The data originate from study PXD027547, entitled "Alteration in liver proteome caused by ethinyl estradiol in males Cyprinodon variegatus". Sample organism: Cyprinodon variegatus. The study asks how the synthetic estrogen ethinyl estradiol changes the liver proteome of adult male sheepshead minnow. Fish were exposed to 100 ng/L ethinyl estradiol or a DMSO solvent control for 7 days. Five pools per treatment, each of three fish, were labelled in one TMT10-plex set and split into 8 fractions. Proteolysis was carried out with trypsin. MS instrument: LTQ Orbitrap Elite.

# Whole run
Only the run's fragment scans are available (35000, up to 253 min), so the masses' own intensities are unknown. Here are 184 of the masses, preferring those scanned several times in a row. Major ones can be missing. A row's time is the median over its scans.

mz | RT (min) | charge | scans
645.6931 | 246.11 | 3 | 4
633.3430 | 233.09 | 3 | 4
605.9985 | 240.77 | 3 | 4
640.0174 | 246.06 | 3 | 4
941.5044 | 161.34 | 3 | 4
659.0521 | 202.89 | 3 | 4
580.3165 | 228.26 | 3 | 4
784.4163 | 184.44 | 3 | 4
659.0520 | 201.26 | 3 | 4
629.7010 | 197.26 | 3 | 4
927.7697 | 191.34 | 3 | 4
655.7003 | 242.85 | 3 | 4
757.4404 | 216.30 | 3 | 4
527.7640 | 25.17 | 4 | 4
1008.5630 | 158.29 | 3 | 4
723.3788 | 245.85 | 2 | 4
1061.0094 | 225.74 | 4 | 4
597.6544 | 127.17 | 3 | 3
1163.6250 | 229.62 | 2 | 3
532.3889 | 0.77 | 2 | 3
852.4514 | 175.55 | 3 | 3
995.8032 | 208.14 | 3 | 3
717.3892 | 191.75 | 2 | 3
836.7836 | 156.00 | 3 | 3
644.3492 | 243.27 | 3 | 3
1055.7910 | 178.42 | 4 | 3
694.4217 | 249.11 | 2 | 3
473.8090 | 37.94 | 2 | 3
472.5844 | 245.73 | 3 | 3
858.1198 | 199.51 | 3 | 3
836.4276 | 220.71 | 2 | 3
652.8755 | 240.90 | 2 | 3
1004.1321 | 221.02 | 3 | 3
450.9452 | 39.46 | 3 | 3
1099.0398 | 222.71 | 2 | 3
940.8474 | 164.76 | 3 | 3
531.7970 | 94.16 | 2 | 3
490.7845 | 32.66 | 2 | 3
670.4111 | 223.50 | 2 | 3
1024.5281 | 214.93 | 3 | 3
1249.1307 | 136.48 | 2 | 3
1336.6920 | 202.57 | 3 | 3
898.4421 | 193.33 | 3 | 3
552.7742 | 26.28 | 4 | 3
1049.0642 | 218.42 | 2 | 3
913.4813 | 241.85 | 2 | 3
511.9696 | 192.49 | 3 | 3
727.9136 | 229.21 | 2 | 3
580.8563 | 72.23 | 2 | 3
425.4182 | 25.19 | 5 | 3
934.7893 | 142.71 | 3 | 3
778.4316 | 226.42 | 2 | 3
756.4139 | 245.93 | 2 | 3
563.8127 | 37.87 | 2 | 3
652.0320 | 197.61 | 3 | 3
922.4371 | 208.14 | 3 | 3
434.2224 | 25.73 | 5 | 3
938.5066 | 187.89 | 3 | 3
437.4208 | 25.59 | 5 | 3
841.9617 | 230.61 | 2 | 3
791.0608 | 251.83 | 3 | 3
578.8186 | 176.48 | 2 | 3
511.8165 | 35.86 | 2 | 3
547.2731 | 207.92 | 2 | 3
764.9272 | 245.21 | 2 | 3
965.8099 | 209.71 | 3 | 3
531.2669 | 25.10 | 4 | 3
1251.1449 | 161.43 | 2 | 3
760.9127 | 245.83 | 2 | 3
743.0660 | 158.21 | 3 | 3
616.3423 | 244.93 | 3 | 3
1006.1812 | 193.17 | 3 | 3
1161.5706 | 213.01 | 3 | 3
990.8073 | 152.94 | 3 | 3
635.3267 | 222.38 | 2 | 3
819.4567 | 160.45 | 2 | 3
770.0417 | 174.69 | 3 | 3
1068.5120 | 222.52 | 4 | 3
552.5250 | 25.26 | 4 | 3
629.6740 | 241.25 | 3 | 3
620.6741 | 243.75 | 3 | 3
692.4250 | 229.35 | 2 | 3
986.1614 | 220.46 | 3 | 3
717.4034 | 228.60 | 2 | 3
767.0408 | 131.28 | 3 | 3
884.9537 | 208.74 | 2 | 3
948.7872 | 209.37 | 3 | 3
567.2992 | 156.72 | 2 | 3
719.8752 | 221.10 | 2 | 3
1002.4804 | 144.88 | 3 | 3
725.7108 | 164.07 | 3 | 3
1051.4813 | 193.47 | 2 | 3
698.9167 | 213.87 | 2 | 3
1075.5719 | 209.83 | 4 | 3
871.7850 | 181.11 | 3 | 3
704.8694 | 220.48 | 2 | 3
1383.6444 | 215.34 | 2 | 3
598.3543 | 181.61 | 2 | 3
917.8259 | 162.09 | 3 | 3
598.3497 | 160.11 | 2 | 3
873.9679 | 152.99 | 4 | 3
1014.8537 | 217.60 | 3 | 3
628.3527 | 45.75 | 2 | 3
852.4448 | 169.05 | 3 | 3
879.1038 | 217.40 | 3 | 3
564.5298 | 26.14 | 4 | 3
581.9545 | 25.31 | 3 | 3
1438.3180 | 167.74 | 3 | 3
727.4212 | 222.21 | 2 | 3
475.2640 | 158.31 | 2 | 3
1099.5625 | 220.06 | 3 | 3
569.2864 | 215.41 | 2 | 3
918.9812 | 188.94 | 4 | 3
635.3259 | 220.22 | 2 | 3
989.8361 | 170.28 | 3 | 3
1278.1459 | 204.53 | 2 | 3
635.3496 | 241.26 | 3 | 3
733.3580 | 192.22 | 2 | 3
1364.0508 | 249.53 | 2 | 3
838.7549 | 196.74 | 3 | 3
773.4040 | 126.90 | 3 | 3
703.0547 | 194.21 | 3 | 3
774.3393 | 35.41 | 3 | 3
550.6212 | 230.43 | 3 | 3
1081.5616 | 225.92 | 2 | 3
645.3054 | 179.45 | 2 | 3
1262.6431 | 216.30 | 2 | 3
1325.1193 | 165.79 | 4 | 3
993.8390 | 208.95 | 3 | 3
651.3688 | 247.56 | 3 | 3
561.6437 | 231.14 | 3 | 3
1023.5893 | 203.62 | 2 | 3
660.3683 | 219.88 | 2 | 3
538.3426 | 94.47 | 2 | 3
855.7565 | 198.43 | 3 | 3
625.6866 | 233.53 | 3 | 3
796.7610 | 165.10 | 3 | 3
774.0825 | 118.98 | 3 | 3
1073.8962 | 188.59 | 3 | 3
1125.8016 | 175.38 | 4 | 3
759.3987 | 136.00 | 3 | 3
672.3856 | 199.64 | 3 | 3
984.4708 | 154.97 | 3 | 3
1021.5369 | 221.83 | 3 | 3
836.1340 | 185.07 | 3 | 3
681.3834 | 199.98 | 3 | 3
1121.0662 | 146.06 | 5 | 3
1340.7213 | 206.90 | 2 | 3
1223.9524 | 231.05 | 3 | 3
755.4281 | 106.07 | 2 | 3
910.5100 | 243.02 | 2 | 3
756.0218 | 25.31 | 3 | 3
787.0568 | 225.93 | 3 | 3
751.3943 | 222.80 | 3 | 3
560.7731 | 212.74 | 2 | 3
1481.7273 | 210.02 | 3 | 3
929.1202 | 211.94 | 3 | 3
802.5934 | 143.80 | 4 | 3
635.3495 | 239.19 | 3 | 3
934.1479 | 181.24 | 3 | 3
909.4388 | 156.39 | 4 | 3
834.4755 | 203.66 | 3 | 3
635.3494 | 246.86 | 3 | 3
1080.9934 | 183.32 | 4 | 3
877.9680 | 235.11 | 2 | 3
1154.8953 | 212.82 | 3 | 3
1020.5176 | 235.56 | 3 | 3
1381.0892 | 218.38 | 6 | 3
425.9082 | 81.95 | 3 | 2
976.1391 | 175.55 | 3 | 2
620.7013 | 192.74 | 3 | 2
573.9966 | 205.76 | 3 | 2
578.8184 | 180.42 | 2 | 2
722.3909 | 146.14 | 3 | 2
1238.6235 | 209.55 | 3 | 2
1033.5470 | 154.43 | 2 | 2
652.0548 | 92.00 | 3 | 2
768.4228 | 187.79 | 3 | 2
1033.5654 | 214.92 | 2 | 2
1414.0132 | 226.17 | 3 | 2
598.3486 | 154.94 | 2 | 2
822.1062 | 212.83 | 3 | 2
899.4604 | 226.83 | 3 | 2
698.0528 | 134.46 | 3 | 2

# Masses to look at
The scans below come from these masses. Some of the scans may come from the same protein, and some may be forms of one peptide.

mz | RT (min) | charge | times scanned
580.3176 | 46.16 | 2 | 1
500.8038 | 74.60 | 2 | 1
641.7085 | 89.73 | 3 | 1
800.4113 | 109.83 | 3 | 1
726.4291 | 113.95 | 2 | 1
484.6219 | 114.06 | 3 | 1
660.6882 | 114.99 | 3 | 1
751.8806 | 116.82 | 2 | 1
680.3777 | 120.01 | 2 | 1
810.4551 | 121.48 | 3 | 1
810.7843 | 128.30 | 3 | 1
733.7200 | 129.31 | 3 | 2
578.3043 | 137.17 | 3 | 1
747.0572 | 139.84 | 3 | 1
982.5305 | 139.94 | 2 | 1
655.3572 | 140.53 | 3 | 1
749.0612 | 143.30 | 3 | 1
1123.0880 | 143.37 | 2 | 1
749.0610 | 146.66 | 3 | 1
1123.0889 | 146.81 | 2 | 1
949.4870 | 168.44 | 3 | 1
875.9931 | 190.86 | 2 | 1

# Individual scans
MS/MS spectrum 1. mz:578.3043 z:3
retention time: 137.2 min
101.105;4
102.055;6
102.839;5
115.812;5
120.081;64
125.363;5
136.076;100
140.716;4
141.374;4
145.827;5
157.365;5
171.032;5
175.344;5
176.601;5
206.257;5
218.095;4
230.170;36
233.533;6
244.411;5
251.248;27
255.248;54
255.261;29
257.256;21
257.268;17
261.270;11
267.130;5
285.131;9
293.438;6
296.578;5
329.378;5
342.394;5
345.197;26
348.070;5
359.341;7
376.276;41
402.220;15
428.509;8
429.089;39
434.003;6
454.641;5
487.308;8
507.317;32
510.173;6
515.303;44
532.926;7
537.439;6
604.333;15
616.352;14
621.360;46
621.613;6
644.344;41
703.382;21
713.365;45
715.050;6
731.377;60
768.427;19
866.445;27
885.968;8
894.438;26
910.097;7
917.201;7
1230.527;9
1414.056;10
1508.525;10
Annotation:
- y1 +K(+229.16), 376.276
- y2 +M, 507.317
- y3 +N, 621.360
- y4 +F, 768.427
- b1 +(+229.16)-N(+0.98), 345.197
- b2 +G, 402.220
- b3 +L, 515.303
- b4 +E, 644.344
- b5 +S, 731.377
- b6 +Y, 894.438
- y3-NH3, 604.333
- b5-H2O, 713.365
- a3, 487.308
- a4, 616.352
- a5, 703.382
- a6, 866.445
- immonium E, 102.055
- immonium F, 120.081
- immonium Y, 136.076
- whole tag, 230.170
Top hit: (+229.16)-N(+0.98)GLESYAFNMK(+229.16) 99%

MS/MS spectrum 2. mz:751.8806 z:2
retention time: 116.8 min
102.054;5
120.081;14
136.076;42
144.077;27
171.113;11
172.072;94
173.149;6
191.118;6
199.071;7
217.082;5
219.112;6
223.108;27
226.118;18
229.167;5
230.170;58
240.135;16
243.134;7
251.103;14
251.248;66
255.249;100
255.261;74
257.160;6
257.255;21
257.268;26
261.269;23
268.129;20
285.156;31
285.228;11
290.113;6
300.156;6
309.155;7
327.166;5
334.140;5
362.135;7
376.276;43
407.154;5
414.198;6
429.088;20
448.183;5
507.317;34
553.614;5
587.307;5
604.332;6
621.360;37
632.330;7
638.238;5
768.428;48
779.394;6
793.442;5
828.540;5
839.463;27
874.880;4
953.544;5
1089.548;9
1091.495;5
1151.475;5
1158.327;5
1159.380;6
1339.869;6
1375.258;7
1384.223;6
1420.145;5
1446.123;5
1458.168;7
Against scan 1, this peptide measures about 230.14 Da lighter. The peaks in common include scan 1's y1, y2, y3 and y4. Shifted by that mass: that scan's b2 to 172.072, b3 to 285.156, b4 to 414.198.
Annotation:
- y1 +K(+229.16), 376.276
- y2 +M, 507.317
- y3 +N, 621.360
- y4 +F, 768.428
- y5 +A, 839.463
- b2 +NG, 172.072
- b3 +L, 285.156
- b4 +E, 414.198
- y3-NH3, 604.332
- b3-NH3, 268.129
- a2, 144.077
- a3, 257.160
- internal GLE, 300.156
- immonium E, 102.054
- immonium F, 120.081
- immonium Y, 136.076
- whole tag, 230.170
Top hit: NGLESYAFNMK(+229.16) 99%

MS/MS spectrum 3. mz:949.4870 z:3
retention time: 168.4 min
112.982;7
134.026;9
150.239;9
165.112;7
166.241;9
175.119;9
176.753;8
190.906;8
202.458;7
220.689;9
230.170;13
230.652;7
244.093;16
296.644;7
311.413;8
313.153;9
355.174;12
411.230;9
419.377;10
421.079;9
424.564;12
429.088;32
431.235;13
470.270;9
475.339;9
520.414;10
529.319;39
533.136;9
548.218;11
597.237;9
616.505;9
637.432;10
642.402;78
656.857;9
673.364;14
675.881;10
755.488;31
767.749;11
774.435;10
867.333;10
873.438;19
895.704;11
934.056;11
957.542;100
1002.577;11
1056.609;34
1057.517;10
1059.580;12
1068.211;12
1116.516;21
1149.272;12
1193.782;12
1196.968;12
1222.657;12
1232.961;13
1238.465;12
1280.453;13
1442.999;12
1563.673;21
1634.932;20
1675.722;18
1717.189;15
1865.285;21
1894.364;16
Annotation:
- y1 +R, 175.119
- y3 +QQ, 431.235
- y5 +IE, 673.364
- y7 +AE, 873.438
- y9 +NE, 1116.516
- b3 +(+229.16)-AVE, 529.319
- b4 +L, 642.402
- b5 +L, 755.488
- b7 +SD, 957.542
- b8 +V, 1056.609
- whole tag, 230.170
Top hit: (+229.16)-AVELLSDVVQSC(+57.02)SLNEAEIEQQR 90%

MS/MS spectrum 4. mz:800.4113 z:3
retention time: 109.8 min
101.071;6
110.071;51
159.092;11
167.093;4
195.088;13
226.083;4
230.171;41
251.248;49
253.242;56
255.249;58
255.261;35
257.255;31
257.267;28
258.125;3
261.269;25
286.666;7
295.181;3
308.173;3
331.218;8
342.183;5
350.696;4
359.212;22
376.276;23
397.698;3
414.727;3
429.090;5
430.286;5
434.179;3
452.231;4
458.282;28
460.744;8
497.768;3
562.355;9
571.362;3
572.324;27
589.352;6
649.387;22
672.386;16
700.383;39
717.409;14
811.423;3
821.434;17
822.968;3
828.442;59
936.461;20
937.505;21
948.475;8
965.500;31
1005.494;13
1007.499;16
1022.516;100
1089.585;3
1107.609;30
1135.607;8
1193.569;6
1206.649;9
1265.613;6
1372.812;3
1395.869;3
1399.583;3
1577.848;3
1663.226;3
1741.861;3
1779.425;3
Annotation:
- y1 +K(+229.16), 376.276
- y2 +W, 562.355
- y3 +S, 649.387
- y5 +GD, 821.434
- y6 +N(+0.98), 936.461
- y7 +A, 1007.499
- y8 +W, 1193.569
- b1 +(+229.16)-E, 359.212
- b2 +V, 458.282
- b3 +N, 572.324
- b4 +Q, 700.383
- b5 +Q, 828.442
- b6 +H, 965.500
- b7 +G, 1022.516
- b8 +I, 1135.607
- b9 +A, 1206.649
- b6-NH3, 948.475
- b7-NH3, 1005.494
- a1, 331.218
- a2, 430.286
- a4, 672.386
- a6, 937.505
- a8, 1107.609
- internal HG-CO, 167.093
- internal HG, 195.088
- internal AW, 258.125
- internal HGI, 308.173
- immonium Q, 101.071
- immonium H, 110.071
- immonium W, 159.092
- whole tag, 230.171
Top hit: (+229.16)-EVNQQHGIAWAN(+0.98)GDSWK(+229.16) 99%

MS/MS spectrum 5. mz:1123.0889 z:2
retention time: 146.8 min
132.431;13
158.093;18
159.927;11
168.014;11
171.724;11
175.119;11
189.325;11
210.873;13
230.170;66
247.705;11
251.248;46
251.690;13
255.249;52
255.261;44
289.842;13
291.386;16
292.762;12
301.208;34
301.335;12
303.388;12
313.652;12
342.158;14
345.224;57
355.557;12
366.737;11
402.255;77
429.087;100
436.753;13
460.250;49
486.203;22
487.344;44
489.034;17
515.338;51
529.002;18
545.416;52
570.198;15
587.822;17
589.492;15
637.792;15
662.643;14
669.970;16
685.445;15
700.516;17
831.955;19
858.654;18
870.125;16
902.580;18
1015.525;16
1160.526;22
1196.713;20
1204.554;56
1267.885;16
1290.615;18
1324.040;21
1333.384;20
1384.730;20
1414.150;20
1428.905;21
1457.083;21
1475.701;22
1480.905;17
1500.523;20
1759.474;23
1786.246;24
Annotation:
- y1 +R, 175.119
- y3 +IG, 345.224
- y4 +D, 460.250
- y11, 1204.554
- b1 +(+229.16)-A, 301.208
- b2 +T, 402.255
- b3 +L, 515.338
- b5 +IG, 685.445
- y1-NH3, 158.093
- a3, 487.344
- internal PIC(+57.02)D, 486.203
- whole tag, 230.170
Top hit: (+229.16)-ATLIGQLN(+0.98)GTTPIC(+57.02)DDIGR 70%

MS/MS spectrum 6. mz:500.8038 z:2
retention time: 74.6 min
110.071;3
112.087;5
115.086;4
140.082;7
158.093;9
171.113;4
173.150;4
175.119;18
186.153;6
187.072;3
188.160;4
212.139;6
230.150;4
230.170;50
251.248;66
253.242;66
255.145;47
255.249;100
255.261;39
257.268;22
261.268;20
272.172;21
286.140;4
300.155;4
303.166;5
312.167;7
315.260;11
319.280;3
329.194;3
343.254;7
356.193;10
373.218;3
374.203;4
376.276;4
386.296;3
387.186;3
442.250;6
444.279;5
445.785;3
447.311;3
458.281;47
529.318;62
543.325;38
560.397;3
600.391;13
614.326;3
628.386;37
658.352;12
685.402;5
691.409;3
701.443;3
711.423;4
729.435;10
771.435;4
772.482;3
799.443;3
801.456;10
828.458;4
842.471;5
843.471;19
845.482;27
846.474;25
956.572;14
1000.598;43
Annotation:
- y1 +R, 175.119
- y2 +P, 272.172
- y3 +T, 373.218
- y5 +AV, 543.325
- y6 +D, 658.352
- b1 +(+229.16)-I, 343.254
- b2 +D, 458.281
- b3 +A, 529.318
- b4 +V, 628.386
- b5 +T, 729.435
- y1-NH3, 158.093
- y2-NH3, 255.145
- y3-NH3, 356.193
- b5-H2O, 711.423
- a1, 315.260
- a4, 600.391
- a5, 701.443
- precursor, 1000.598
- internal DAV, 286.140
- internal DAVT, 387.186
- immonium R-NH3, 112.087
- whole tag, 230.170
Top hit: (+229.16)-IDAVTPR 99%

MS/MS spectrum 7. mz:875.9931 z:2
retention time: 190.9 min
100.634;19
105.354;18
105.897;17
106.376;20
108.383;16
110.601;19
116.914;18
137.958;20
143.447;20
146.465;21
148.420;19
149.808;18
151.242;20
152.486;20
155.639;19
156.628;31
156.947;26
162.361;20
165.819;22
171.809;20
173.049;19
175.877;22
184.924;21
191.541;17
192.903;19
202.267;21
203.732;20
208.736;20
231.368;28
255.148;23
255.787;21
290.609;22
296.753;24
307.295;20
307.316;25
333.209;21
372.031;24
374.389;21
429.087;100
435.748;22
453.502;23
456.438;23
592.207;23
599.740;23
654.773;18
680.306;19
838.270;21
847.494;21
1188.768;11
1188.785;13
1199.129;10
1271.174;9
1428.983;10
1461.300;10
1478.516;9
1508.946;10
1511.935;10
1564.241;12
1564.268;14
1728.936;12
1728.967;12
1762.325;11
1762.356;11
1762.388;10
Annotation: none made
Top hit: unknown

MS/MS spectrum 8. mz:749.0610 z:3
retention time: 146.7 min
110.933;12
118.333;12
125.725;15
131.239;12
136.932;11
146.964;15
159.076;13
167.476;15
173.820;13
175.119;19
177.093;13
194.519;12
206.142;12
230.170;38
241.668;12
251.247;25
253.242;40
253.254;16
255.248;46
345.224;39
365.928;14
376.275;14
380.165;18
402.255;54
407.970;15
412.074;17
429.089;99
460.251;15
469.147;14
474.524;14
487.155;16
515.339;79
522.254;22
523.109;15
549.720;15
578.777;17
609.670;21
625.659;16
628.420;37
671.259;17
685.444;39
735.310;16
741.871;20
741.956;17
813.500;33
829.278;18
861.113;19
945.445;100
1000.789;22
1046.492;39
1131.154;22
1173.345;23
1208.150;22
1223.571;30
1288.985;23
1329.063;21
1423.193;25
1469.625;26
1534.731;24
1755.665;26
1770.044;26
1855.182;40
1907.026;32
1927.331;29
Annotation:
- y1 +R, 175.119
- y3 +IG, 345.224
- y4 +D, 460.251
- y6 +C(+57.02)D, 735.310
- y8 +PI, 945.445
- y9 +T, 1046.492
- b2 +(+229.16)-AT, 402.255
- b3 +L, 515.339
- b4 +I, 628.420
- b5 +G, 685.444
- b6 +Q, 813.500
- whole tag, 230.170
Top hit: (+229.16)-ATLIGQLN(+0.98)GTTPIC(+57.02)DDIGR 90%

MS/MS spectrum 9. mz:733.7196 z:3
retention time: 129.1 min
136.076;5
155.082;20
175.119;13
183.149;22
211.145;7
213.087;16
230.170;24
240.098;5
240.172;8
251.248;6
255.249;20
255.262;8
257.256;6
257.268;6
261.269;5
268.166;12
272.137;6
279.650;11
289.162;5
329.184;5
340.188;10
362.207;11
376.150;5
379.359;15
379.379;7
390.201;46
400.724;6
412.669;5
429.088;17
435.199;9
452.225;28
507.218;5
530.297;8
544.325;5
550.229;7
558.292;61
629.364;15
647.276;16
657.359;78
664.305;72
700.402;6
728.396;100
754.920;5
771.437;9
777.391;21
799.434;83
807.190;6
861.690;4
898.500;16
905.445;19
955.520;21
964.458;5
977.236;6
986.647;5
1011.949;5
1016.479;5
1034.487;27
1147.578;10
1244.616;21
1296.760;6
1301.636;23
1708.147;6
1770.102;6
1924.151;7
Annotation:
- y1 +R, 175.119
- y2 +N, 289.162
- y3 +Y, 452.225
- y5 +PD, 664.305
- y6 +L, 777.391
- y7 +Q, 905.445
- y8 +E, 1034.487
- y9 +I, 1147.578
- y10 +P, 1244.616
- y11 +G, 1301.636
- b1 +(+229.16)-C(+57.02), 390.201
- b3 +PA, 558.292
- b4 +V, 657.359
- b5 +A, 728.396
- b6 +A, 799.434
- b7 +V, 898.500
- b8 +G, 955.520
- y2-NH3, 272.137
- y3-NH3, 435.199
- y4-NH3, 550.229
- y5-NH3, 647.276
- y8-H2O, 1016.479
- a1, 362.207
- a3, 530.297
- a4, 629.364
- a5, 700.402
- a6, 771.437
- internal GP, 155.082
- internal PI-CO, 183.149
- internal PI, 211.145
- internal PD, 213.087
- internal PAV, 268.166
- internal PIE, 340.188
- internal PDY, 376.150
- immonium Y, 136.076
- whole tag, 230.170
Top hit: (+229.16)-C(+57.02)PAVAAVGPIEQLPDYNR 99%

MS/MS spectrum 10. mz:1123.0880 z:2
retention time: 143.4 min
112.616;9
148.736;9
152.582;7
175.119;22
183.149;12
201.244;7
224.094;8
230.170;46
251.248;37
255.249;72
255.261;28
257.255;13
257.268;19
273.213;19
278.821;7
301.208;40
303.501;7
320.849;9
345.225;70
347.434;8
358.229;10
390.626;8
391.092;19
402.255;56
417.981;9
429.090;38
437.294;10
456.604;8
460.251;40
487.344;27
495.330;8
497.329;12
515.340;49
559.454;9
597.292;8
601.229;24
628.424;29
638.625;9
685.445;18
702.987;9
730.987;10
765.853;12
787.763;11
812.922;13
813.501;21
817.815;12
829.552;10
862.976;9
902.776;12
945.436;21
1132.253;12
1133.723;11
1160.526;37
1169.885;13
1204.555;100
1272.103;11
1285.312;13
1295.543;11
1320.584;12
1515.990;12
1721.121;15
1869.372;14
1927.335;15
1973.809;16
The same neutral mass as scan 8, in a different charge state, but 3 min earlier. Shared peaks include scan 8's b2, b3, b4, b5, b6, y1, y3 and y4.
Annotation:
- y1 +R, 175.119
- y3 +IG, 345.225
- y4 +D, 460.251
- y11, 1204.555
- b1 +(+229.16)-A, 301.208
- b2 +T, 402.255
- b3 +L, 515.340
- b4 +I, 628.424
- b5 +G, 685.445
- b6 +Q, 813.501
- b3-H2O, 497.329
- a1, 273.213
- a3, 487.344
- internal C(+57.02)DD, 391.092
- internal PIC(+57.02)DD, 601.229
- whole tag, 230.170
Top hit: (+229.16)-ATLIGQLN(+0.98)GTTPIC(+57.02)DDIGR 90%

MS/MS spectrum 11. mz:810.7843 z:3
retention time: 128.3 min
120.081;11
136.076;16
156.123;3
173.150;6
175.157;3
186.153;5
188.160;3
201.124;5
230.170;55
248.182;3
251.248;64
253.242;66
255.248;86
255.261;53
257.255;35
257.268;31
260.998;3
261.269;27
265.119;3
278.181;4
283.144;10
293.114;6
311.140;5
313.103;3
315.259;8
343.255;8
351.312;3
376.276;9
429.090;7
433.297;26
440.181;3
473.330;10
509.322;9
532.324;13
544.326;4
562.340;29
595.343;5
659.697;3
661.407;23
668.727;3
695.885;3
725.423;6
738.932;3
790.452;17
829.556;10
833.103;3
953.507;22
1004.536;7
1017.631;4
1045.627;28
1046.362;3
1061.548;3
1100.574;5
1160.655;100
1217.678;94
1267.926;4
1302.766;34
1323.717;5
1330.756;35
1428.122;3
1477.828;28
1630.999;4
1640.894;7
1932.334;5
Annotation:
- y1 +K(+229.16), 376.276
- y2 +G, 433.297
- y3 +E, 562.340
- y4 +V, 661.407
- y5 +E, 790.452
- y6 +Y, 953.507
- y7 +F, 1100.574
- b1 +(+229.16)-I, 343.255
- b3 +K(+229.16)E, 829.556
- b5 +SE, 1045.627
- b6 +N(+0.98), 1160.655
- b7 +G, 1217.678
- b8 +I, 1330.756
- b9 +F, 1477.828
- b10 +Y, 1640.894
- y3-H2O, 544.326
- a1, 315.259
- a5, 1017.631
- a8, 1302.766
- internal YE-CO, 265.119
- internal FY-CO, 283.144
- internal YE, 293.114
- internal FY, 311.140
- internal FYE, 440.181
- immonium F, 120.081
- immonium Y, 136.076
- whole tag, 230.170
Top hit: (+229.16)-IK(+229.16)ESEN(+0.98)GIFYEVEGK(+229.16) 99%

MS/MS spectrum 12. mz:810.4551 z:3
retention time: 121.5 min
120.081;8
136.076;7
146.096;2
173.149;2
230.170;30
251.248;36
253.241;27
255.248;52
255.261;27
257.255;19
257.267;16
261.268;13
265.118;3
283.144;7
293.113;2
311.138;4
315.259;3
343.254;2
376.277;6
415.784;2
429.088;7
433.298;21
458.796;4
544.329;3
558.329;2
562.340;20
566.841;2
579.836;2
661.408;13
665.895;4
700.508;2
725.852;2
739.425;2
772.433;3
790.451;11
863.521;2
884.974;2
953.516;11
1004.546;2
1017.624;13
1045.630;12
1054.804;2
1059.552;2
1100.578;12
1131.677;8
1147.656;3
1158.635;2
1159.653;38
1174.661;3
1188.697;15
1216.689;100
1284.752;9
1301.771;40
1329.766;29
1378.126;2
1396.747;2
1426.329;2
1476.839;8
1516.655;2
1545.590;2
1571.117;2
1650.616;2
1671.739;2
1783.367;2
Compared with scan 11, this peptide measures about 0.99 Da lighter. Shared peaks include scan 11's b5, y1, y2, y3, y4, y5, y6 and y7. Moved by the same mass: scan 11's b6 to 1159.653, b7 to 1216.689, b8 to 1329.766, b9 to 1476.839.
Annotation:
- y1 +K(+229.16), 376.277
- y2 +G, 433.298
- y3 +E, 562.340
- y4 +V, 661.408
- y5 +E, 790.451
- y6 +Y, 953.516
- y7 +F, 1100.578
- b1 +(+229.16)-I, 343.254
- b2 +K(+229.16), 700.508
- b4(2+) +ES, 458.796
- b5 +E, 1045.630
- b6 +N, 1159.653
- b7 +G, 1216.689
- b8 +I, 1329.766
- b9 +F, 1476.839
- b11(2+) +YE, 884.974
- y3-H2O, 544.329
- y5-H2O, 772.433
- a1, 315.259
- a6, 1131.677
- a7, 1188.697
- internal YE-CO, 265.118
- internal FY-CO, 283.144
- internal YE, 293.113
- internal FY, 311.138
- immonium F, 120.081
- immonium Y, 136.076
- whole tag, 230.170
Top hit: (+229.16)-IK(+229.16)ESENGIFYEVEGK(+229.16) 99%

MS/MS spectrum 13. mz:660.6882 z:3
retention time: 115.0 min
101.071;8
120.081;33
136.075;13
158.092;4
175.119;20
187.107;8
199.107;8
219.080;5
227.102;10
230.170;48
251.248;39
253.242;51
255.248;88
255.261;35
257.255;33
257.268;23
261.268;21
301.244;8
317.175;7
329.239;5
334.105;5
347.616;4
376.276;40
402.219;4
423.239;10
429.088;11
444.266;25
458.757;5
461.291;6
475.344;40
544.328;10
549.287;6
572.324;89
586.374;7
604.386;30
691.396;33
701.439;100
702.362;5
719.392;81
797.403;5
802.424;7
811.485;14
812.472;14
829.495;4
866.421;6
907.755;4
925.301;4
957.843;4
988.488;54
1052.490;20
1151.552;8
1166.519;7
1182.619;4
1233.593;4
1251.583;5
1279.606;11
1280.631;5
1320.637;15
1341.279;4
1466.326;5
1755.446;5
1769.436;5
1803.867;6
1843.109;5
Annotation:
- y1 +K(+229.16), 376.276
- y2 +V, 475.344
- y3 +E, 604.386
- y4 +P, 701.439
- y5 +Q, 829.495
- b1 +(+229.16)-V, 329.239
- b2 +D, 444.266
- b3 +Q, 572.324
- b4 +F, 719.392
- b5 +M(+15.99), 866.421
- b7 +AD, 1052.490
- b8 +V, 1151.552
- y3-H2O, 586.374
- y5-H2O, 811.485
- y5-NH3, 812.472
- b4-NH3, 702.362
- b5-CH4SO, 802.424
- b7-CH4SO, 988.488
- a1, 301.244
- a3, 544.328
- a4, 691.396
- internal PE-CO, 199.107
- internal M(+15.99)A, 219.080
- internal PE, 227.102
- internal M(+15.99)AD, 334.105
- immonium Q, 101.071
- immonium F, 120.081
- whole tag, 230.170
Top hit: (+229.16)-VDQFM(+15.99)ADVQPEVK(+229.16) 99%

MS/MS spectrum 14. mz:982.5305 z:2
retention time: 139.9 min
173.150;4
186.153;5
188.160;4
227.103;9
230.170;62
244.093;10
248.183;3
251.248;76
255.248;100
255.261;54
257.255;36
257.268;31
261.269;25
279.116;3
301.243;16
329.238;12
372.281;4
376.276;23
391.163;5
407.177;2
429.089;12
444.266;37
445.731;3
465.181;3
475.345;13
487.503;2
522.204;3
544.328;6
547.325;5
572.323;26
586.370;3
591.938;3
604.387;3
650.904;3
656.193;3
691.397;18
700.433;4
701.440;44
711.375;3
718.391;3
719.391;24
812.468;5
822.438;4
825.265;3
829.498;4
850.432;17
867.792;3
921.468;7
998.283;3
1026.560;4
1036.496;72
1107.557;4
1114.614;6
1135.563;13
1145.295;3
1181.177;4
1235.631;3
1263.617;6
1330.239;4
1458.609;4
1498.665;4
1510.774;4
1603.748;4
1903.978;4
Against scan 13, this peptide measures about 16.00 Da lighter. The peaks in common include scan 13's b2, b3, b4, y1, y2, y3, y4 and y5. Moved by the same mass: scan 13's b5 to 850.432, b7 to 1036.496, b8 to 1135.563.
Annotation:
- y1 +K(+229.16), 376.276
- y2 +V, 475.345
- y3 +E, 604.387
- y4 +P, 701.440
- y5 +Q, 829.498
- b1 +(+229.16)-V, 329.238
- b2 +D, 444.266
- b3 +Q, 572.323
- b4 +F, 719.391
- b5 +M, 850.432
- b6 +A, 921.468
- b7 +D, 1036.496
- b8 +V, 1135.563
- b9 +Q, 1263.617
- y3-H2O, 586.370
- y5-NH3, 812.468
- y7-NH3, 1026.560
- a1, 301.243
- a3, 544.328
- a4, 691.397
- a5, 822.438
- a9, 1235.631
- internal DQF, 391.163
- internal QFM, 407.177
- internal FMAD, 465.181
- internal DQFM, 522.204
- whole tag, 230.170
Top hit: (+229.16)-VDQFMADVQPEVK(+229.16) 99%

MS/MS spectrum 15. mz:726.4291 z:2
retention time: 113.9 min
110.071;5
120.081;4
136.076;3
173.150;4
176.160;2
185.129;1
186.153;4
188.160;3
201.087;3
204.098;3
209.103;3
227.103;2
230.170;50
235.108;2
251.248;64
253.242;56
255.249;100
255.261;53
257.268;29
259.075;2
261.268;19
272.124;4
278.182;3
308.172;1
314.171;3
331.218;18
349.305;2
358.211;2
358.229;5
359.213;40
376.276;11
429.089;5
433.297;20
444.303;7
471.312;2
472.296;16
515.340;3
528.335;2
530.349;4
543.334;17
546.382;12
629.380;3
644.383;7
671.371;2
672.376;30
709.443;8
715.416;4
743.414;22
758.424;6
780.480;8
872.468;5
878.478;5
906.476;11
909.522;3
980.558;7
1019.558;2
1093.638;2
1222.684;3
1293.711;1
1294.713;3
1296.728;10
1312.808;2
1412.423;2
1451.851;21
Annotation:
- y1 +K(+229.16), 376.276
- y2 +G, 433.297
- y3 +L, 546.382
- y4 +Y, 709.443
- y5 +A, 780.480
- y6 +E, 909.522
- y7 +A, 980.558
- y8 +I, 1093.638
- b1 +(+229.16)-E, 359.213
- b2 +I, 472.296
- b3 +A, 543.334
- b4 +E, 672.376
- b5 +A, 743.414
- b6 +Y, 906.476
- b7 +L, 1019.558
- a1, 331.218
- a2, 444.303
- a3, 515.340
- a4, 644.383
- a5, 715.416
- a6, 878.478
- precursor, 1451.851
- internal AEA, 272.124
- internal IAE, 314.171
- immonium Y, 136.076
- whole tag, 230.170
Top hit: (+229.16)-EIAEAYLGK(+229.16) 99%

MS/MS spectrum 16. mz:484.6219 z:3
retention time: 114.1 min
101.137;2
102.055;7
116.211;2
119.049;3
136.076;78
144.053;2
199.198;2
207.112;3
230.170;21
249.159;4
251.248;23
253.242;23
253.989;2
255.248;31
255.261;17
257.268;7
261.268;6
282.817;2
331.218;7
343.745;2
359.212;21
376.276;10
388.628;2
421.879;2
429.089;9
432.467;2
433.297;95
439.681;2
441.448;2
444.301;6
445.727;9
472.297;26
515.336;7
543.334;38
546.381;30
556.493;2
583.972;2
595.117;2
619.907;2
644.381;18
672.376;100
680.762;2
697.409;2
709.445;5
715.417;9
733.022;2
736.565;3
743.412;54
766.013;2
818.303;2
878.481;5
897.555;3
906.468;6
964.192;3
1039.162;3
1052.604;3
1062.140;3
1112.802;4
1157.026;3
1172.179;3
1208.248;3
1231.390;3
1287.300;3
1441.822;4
Same neutral mass as scan 15, in a different charge state and at about the same time. The peaks in common include scan 15's b3, b4, b5, b6, y1, y2, y3 and y4.
Annotation:
- y1 +K(+229.16), 376.276
- y2 +G, 433.297
- y3 +L, 546.381
- y4 +Y, 709.445
- b1 +(+229.16)-E, 359.212
- b2 +I, 472.297
- b3 +A, 543.334
- b4 +E, 672.376
- b5 +A, 743.412
- b6 +Y, 906.468
- a1, 331.218
- a2, 444.301
- a3, 515.336
- a4, 644.381
- a5, 715.417
- a6, 878.481
- immonium E, 102.055
- immonium Y, 136.076
- whole tag, 230.170
Top hit: (+229.16)-EIAEAYLGK(+229.16) 99%

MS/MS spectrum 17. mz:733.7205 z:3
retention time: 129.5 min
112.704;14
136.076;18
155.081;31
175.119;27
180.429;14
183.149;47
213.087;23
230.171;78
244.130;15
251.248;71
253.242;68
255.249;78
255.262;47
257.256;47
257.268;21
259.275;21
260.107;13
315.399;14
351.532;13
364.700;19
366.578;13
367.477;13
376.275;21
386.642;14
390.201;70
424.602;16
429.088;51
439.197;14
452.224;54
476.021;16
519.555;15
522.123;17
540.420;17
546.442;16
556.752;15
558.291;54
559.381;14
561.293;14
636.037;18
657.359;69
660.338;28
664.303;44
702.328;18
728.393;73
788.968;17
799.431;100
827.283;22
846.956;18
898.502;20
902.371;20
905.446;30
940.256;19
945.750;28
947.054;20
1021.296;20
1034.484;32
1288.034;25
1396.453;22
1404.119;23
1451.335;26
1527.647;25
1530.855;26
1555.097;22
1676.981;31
Same precursor as scan 9 and at about the same time. Recurring here: scan 9's b5, b6, b7, y1, y3, y5, y7 and y8.
Annotation:
- y1 +R, 175.119
- y3 +YN, 452.224
- y5 +PD, 664.303
- y7 +QL, 905.446
- y8 +E, 1034.484
- b1 +(+229.16)-C(+57.02), 390.201
- b3 +PA, 558.291
- b4 +V, 657.359
- b5 +A, 728.393
- b6 +A, 799.431
- b7 +V, 898.502
- immonium Y, 136.076
- whole tag, 230.171
Top hit: (+229.16)-C(+57.02)PAVAAVGPIEQLPDYNR 99%

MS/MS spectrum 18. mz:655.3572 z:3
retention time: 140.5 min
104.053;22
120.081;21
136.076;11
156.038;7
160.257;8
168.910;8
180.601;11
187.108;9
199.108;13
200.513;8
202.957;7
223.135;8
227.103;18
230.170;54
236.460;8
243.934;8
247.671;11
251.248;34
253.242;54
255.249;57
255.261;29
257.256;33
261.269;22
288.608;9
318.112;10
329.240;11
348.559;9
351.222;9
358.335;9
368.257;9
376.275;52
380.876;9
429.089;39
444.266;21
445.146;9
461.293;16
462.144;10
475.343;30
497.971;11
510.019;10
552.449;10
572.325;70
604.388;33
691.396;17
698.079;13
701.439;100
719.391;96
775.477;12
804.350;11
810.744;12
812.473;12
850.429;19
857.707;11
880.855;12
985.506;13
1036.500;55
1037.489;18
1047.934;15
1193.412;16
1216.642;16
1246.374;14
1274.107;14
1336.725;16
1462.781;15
The same neutral mass as scan 14, in a different charge state. The peaks in common include that scan's b3, b4, b5, b7, y1, y2, y3 and y4.
Annotation:
- y1 +K(+229.16), 376.275
- y2 +V, 475.343
- y3 +E, 604.388
- y4 +P, 701.439
- y4(2+), 351.222
- b1 +(+229.16)-V, 329.240
- b2 +D, 444.266
- b3 +Q, 572.325
- b4 +F, 719.391
- b5 +M, 850.429
- b7 +AD, 1036.500
- y5-NH3, 812.473
- a4, 691.396
- internal PE-CO, 199.108
- internal PE, 227.103
- internal MAD, 318.112
- immonium M, 104.053
- immonium F, 120.081
- whole tag, 230.170
Top hit: (+229.16)-VDQFMADVQPEVK(+229.16) 99%

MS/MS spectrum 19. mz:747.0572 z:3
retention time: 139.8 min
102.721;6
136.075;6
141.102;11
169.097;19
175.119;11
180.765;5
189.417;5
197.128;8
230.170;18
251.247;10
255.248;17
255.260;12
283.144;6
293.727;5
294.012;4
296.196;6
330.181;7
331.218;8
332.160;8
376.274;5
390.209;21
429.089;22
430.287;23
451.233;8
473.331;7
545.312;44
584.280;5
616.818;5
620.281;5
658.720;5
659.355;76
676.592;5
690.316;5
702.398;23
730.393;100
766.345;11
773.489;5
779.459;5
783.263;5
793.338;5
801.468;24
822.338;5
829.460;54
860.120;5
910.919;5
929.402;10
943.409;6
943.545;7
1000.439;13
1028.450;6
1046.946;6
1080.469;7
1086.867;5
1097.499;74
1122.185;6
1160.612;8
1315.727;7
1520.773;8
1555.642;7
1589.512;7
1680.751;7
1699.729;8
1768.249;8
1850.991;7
Annotation:
- y1 +R, 175.119
- y3 +SQ, 390.209
- y6 +FND, 766.345
- y7 +Y, 929.402
- y8 +A, 1000.439
- y9 +P, 1097.499
- b1 +(+229.16)-T, 331.218
- b2 +V, 430.287
- b3 +N(+0.98), 545.312
- b4 +N, 659.355
- b5 +A, 730.393
- b6 +V, 829.460
- y9-NH3, 1080.469
- a5, 702.398
- a6, 801.468
- internal PA-CO, 141.102
- internal PA, 169.097
- internal VP, 197.128
- internal PAY, 332.160
- immonium Y, 136.075
- whole tag, 230.170
Top hit: (+229.16)-TVN(+0.98)NAVITVPAYFNDSQR 98%

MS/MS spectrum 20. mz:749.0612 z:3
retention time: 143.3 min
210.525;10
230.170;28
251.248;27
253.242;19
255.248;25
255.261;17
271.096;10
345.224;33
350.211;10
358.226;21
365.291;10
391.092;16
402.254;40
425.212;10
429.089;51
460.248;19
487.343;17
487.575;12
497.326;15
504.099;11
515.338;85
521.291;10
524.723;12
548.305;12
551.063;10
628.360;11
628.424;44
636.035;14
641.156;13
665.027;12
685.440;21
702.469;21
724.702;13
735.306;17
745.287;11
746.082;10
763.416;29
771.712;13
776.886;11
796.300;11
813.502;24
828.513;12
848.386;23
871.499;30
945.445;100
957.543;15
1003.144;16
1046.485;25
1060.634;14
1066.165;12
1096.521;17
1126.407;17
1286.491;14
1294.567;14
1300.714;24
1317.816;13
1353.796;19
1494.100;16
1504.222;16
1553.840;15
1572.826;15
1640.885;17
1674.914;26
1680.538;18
Same neutral mass as scan 10, in a different charge state and at about the same time. Recurring here: that scan's b2, b3, b4, b5, b6, y3 and y4.
Annotation:
- y3 +IGR, 345.224
- y4 +D, 460.248
- y6 +C(+57.02)D, 735.306
- y7 +I, 848.386
- y8 +P, 945.445
- y9 +T, 1046.485
- b2 +(+229.16)-AT, 402.254
- b3 +L, 515.338
- b4 +I, 628.424
- b5 +G, 685.440
- b6 +Q, 813.502
- b11, 1300.714
- b3-H2O, 497.326
- a3, 487.343
- internal C(+57.02)DD, 391.092
- whole tag, 230.170
Top hit: (+229.16)-ATLIGQLN(+0.98)GTTPIC(+57.02)DDIGR 90%

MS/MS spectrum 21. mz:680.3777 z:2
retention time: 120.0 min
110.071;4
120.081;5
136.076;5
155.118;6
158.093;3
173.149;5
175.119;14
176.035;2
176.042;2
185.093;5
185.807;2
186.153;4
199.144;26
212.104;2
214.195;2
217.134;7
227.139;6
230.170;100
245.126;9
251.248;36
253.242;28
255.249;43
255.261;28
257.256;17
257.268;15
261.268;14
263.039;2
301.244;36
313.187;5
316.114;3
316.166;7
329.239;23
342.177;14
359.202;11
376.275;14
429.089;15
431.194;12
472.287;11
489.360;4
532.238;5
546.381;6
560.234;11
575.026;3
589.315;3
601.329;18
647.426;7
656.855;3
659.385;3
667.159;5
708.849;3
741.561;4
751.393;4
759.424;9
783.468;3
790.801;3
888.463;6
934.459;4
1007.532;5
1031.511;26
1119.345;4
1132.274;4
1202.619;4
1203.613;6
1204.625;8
Annotation:
- y1 +R, 175.119
- y3 +PS, 359.202
- y4 +L, 472.287
- y5 +E, 601.329
- y8 +FAD, 934.459
- y9 +P, 1031.511
- b1 +(+229.16)-V, 329.239
- b5, 759.424
- b6 +E, 888.463
- y1-NH3, 158.093
- y2-NH3, 245.126
- y3-NH3, 342.177
- a1, 301.244
- internal ADE, 316.114
- internal PFA, 316.166
- internal PFAD, 431.194
- internal PFADE, 560.234
- immonium F, 120.081
- whole tag, 230.170
Top hit: (+229.16)-VPFADELPSR 99%

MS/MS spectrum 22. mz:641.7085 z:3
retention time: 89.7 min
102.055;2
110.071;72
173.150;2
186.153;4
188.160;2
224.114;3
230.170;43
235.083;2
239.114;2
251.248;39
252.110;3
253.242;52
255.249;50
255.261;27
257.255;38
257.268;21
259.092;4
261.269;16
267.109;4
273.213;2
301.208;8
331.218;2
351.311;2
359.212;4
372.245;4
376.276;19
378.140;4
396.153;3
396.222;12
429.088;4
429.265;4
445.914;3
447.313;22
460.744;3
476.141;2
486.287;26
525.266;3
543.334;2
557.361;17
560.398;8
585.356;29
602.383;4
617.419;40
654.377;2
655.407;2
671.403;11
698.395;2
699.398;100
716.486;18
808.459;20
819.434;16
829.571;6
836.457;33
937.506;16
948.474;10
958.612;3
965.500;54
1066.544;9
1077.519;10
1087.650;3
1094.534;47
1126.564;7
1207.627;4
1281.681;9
Annotation:
- y1 +K(+229.16), 376.276
- y2 +A, 447.313
- y3 +L, 560.398
- y4 +G, 617.419
- y5 +V, 716.486
- y6 +L, 829.571
- y7 +E, 958.612
- y8 +E, 1087.650
- b1 +(+229.16)-A, 301.208
- b2 +A, 372.245
- b3 +G, 429.265
- b4 +G, 486.287
- b5 +V, 585.356
- b6 +N, 699.398
- b7 +H, 836.457
- b8 +E, 965.500
- b9 +E, 1094.534
- b10 +L, 1207.627
- b7-NH3, 819.434
- b8-NH3, 948.474
- b9-NH3, 1077.519
- a1, 273.213
- a5, 557.361
- a6, 671.403
- a7, 808.459
- a8, 937.506
- a9, 1066.544
- internal NH-CO, 224.114
- internal HE-CO, 239.114
- internal NH, 252.110
- internal EE, 259.092
- internal HE, 267.109
- internal HEE-H2O, 378.140
- internal HEE, 396.153
- immonium E, 102.055
- immonium H, 110.071
- whole tag, 230.170
Top hit: (+229.16)-AAGGVNHEELVGLAK(+229.16) 99%

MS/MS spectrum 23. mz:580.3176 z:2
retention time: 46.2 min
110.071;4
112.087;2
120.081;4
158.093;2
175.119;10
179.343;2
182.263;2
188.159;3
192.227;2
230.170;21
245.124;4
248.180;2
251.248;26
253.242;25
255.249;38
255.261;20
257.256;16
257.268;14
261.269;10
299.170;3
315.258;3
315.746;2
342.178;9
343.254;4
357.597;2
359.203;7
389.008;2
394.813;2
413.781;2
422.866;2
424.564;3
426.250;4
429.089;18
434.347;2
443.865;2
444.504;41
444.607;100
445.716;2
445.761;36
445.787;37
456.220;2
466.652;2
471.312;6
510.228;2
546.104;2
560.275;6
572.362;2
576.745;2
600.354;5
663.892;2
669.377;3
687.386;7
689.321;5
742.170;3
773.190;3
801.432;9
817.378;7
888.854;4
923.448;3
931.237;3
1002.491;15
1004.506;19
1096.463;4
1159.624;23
Annotation:
- y1 +R, 175.119
- y3 +PS, 359.203
- y5 +SN, 560.275
- y6 +E, 689.321
- y7 +Q, 817.378
- b1 +(+229.16)-L, 343.254
- b2 +Q, 471.312
- b3 +E, 600.354
- b4 +S, 687.386
- b5 +N, 801.432
- y1-NH3, 158.093
- y2-NH3, 245.124
- y3-NH3, 342.178
- y4-NH3, 456.220
- b4-H2O, 669.377
- a1, 315.258
- a3, 572.362
- precursor, 1159.624
- immonium R-NH3, 112.087
- whole tag, 230.170
Top hit: (+229.16)-LQESNPSR 90%

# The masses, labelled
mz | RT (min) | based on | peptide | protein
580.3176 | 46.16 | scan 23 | (+229.16)-LQESNPSR | Translationally-controlled tumor protein homolog (A0A3Q2D464)
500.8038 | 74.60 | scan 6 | (+229.16)-IDAVTPR | Mitochondrial-processing peptidase subunit beta (A0A3Q2CQY4)
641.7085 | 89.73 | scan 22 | (+229.16)-AAGGVNHEELVGLAK(+229.16) | Mitochondrial-processing peptidase subunit beta (A0A3Q2CQY4)
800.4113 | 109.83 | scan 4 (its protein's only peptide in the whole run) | (+229.16)-EVNQQHGIAWAN(+0.98)GDSWK(+229.16) | Cytochrome P450 2K4-like (A0A3Q2DC04) (rests on one peptide)
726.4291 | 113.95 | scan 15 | (+229.16)-EIAEAYLGK(+229.16) | Heat shock protein 8 (A0A3Q2C716)
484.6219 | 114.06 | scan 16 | (+229.16)-EIAEAYLGK(+229.16) | Heat shock protein 8 (A0A3Q2C716)
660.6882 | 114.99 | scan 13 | (+229.16)-VDQFM(+15.99)ADVQPEVK(+229.16) | Translationally-controlled tumor protein homolog (A0A3Q2D464)
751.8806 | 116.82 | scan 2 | NGLESYAFNMK(+229.16) | Heat shock protein 8 (A0A3Q2C716)
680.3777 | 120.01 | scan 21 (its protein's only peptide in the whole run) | (+229.16)-VPFADELPSR | glycerol-3-phosphate dehydrogenase (A0A3Q2E6B7) (rests on one peptide)
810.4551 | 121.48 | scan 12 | (+229.16)-IK(+229.16)ESENGIFYEVEGK(+229.16) | Translationally-controlled tumor protein homolog (A0A3Q2D464)
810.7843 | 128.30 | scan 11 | (+229.16)-IK(+229.16)ESEN(+0.98)GIFYEVEGK(+229.16) | Translationally-controlled tumor protein homolog (A0A3Q2D464)
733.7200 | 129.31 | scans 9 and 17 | (+229.16)-C(+57.02)PAVAAVGPIEQLPDYNR | Mitochondrial-processing peptidase subunit beta (A0A3Q2CQY4)
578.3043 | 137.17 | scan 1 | (+229.16)-N(+0.98)GLESYAFNMK(+229.16) | Heat shock protein 8 (A0A3Q2C716)
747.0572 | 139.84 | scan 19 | (+229.16)-TVN(+0.98)NAVITVPAYFNDSQR | Heat shock protein 8 (A0A3Q2C716)
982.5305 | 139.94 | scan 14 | (+229.16)-VDQFMADVQPEVK(+229.16) | Translationally-controlled tumor protein homolog (A0A3Q2D464)
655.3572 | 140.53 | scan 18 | (+229.16)-VDQFMADVQPEVK(+229.16) | Translationally-controlled tumor protein homolog (A0A3Q2D464)
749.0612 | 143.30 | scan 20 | (+229.16)-ATLIGQLN(+0.98)GTTPIC(+57.02)DDIGR | Mitochondrial-processing peptidase subunit beta (A0A3Q2CQY4)
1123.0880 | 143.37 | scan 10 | (+229.16)-ATLIGQLN(+0.98)GTTPIC(+57.02)DDIGR | Mitochondrial-processing peptidase subunit beta (A0A3Q2CQY4)
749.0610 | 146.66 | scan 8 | (+229.16)-ATLIGQLN(+0.98)GTTPIC(+57.02)DDIGR | Mitochondrial-processing peptidase subunit beta (A0A3Q2CQY4)
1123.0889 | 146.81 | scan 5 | (+229.16)-ATLIGQLN(+0.98)GTTPIC(+57.02)DDIGR (uncertain) | Mitochondrial-processing peptidase subunit beta (A0A3Q2CQY4), if the peptide is right
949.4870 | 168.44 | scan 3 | (+229.16)-AVELLSDVVQSC(+57.02)SLNEAEIEQQR | Mitochondrial-processing peptidase subunit beta (A0A3Q2CQY4)
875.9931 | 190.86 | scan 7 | unknown | -

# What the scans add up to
- Scans 1, 2, 15, 16 and 19: 3 peptides of Heat shock protein 8 (A0A3Q2C716). These scans cover residues 129-155 and 540-550 of its 646 residues.
- Scans 3, 6, 8, 9, 10, 17, 20 and 22: 5 peptides of Mitochondrial-processing peptidase subunit beta (A0A3Q2CQY4). These scans cover residues 141-163, 231-245, 373-391, 409-415 and 429-446 of its 456 residues. Scan 5 may belong here too.
- Scans 11, 12, 13, 14, 18 and 23: 3 peptides of Translationally-controlled tumor protein homolog (A0A3Q2D464). These scans cover residues 20-34 and 101-121 of its 170 residues.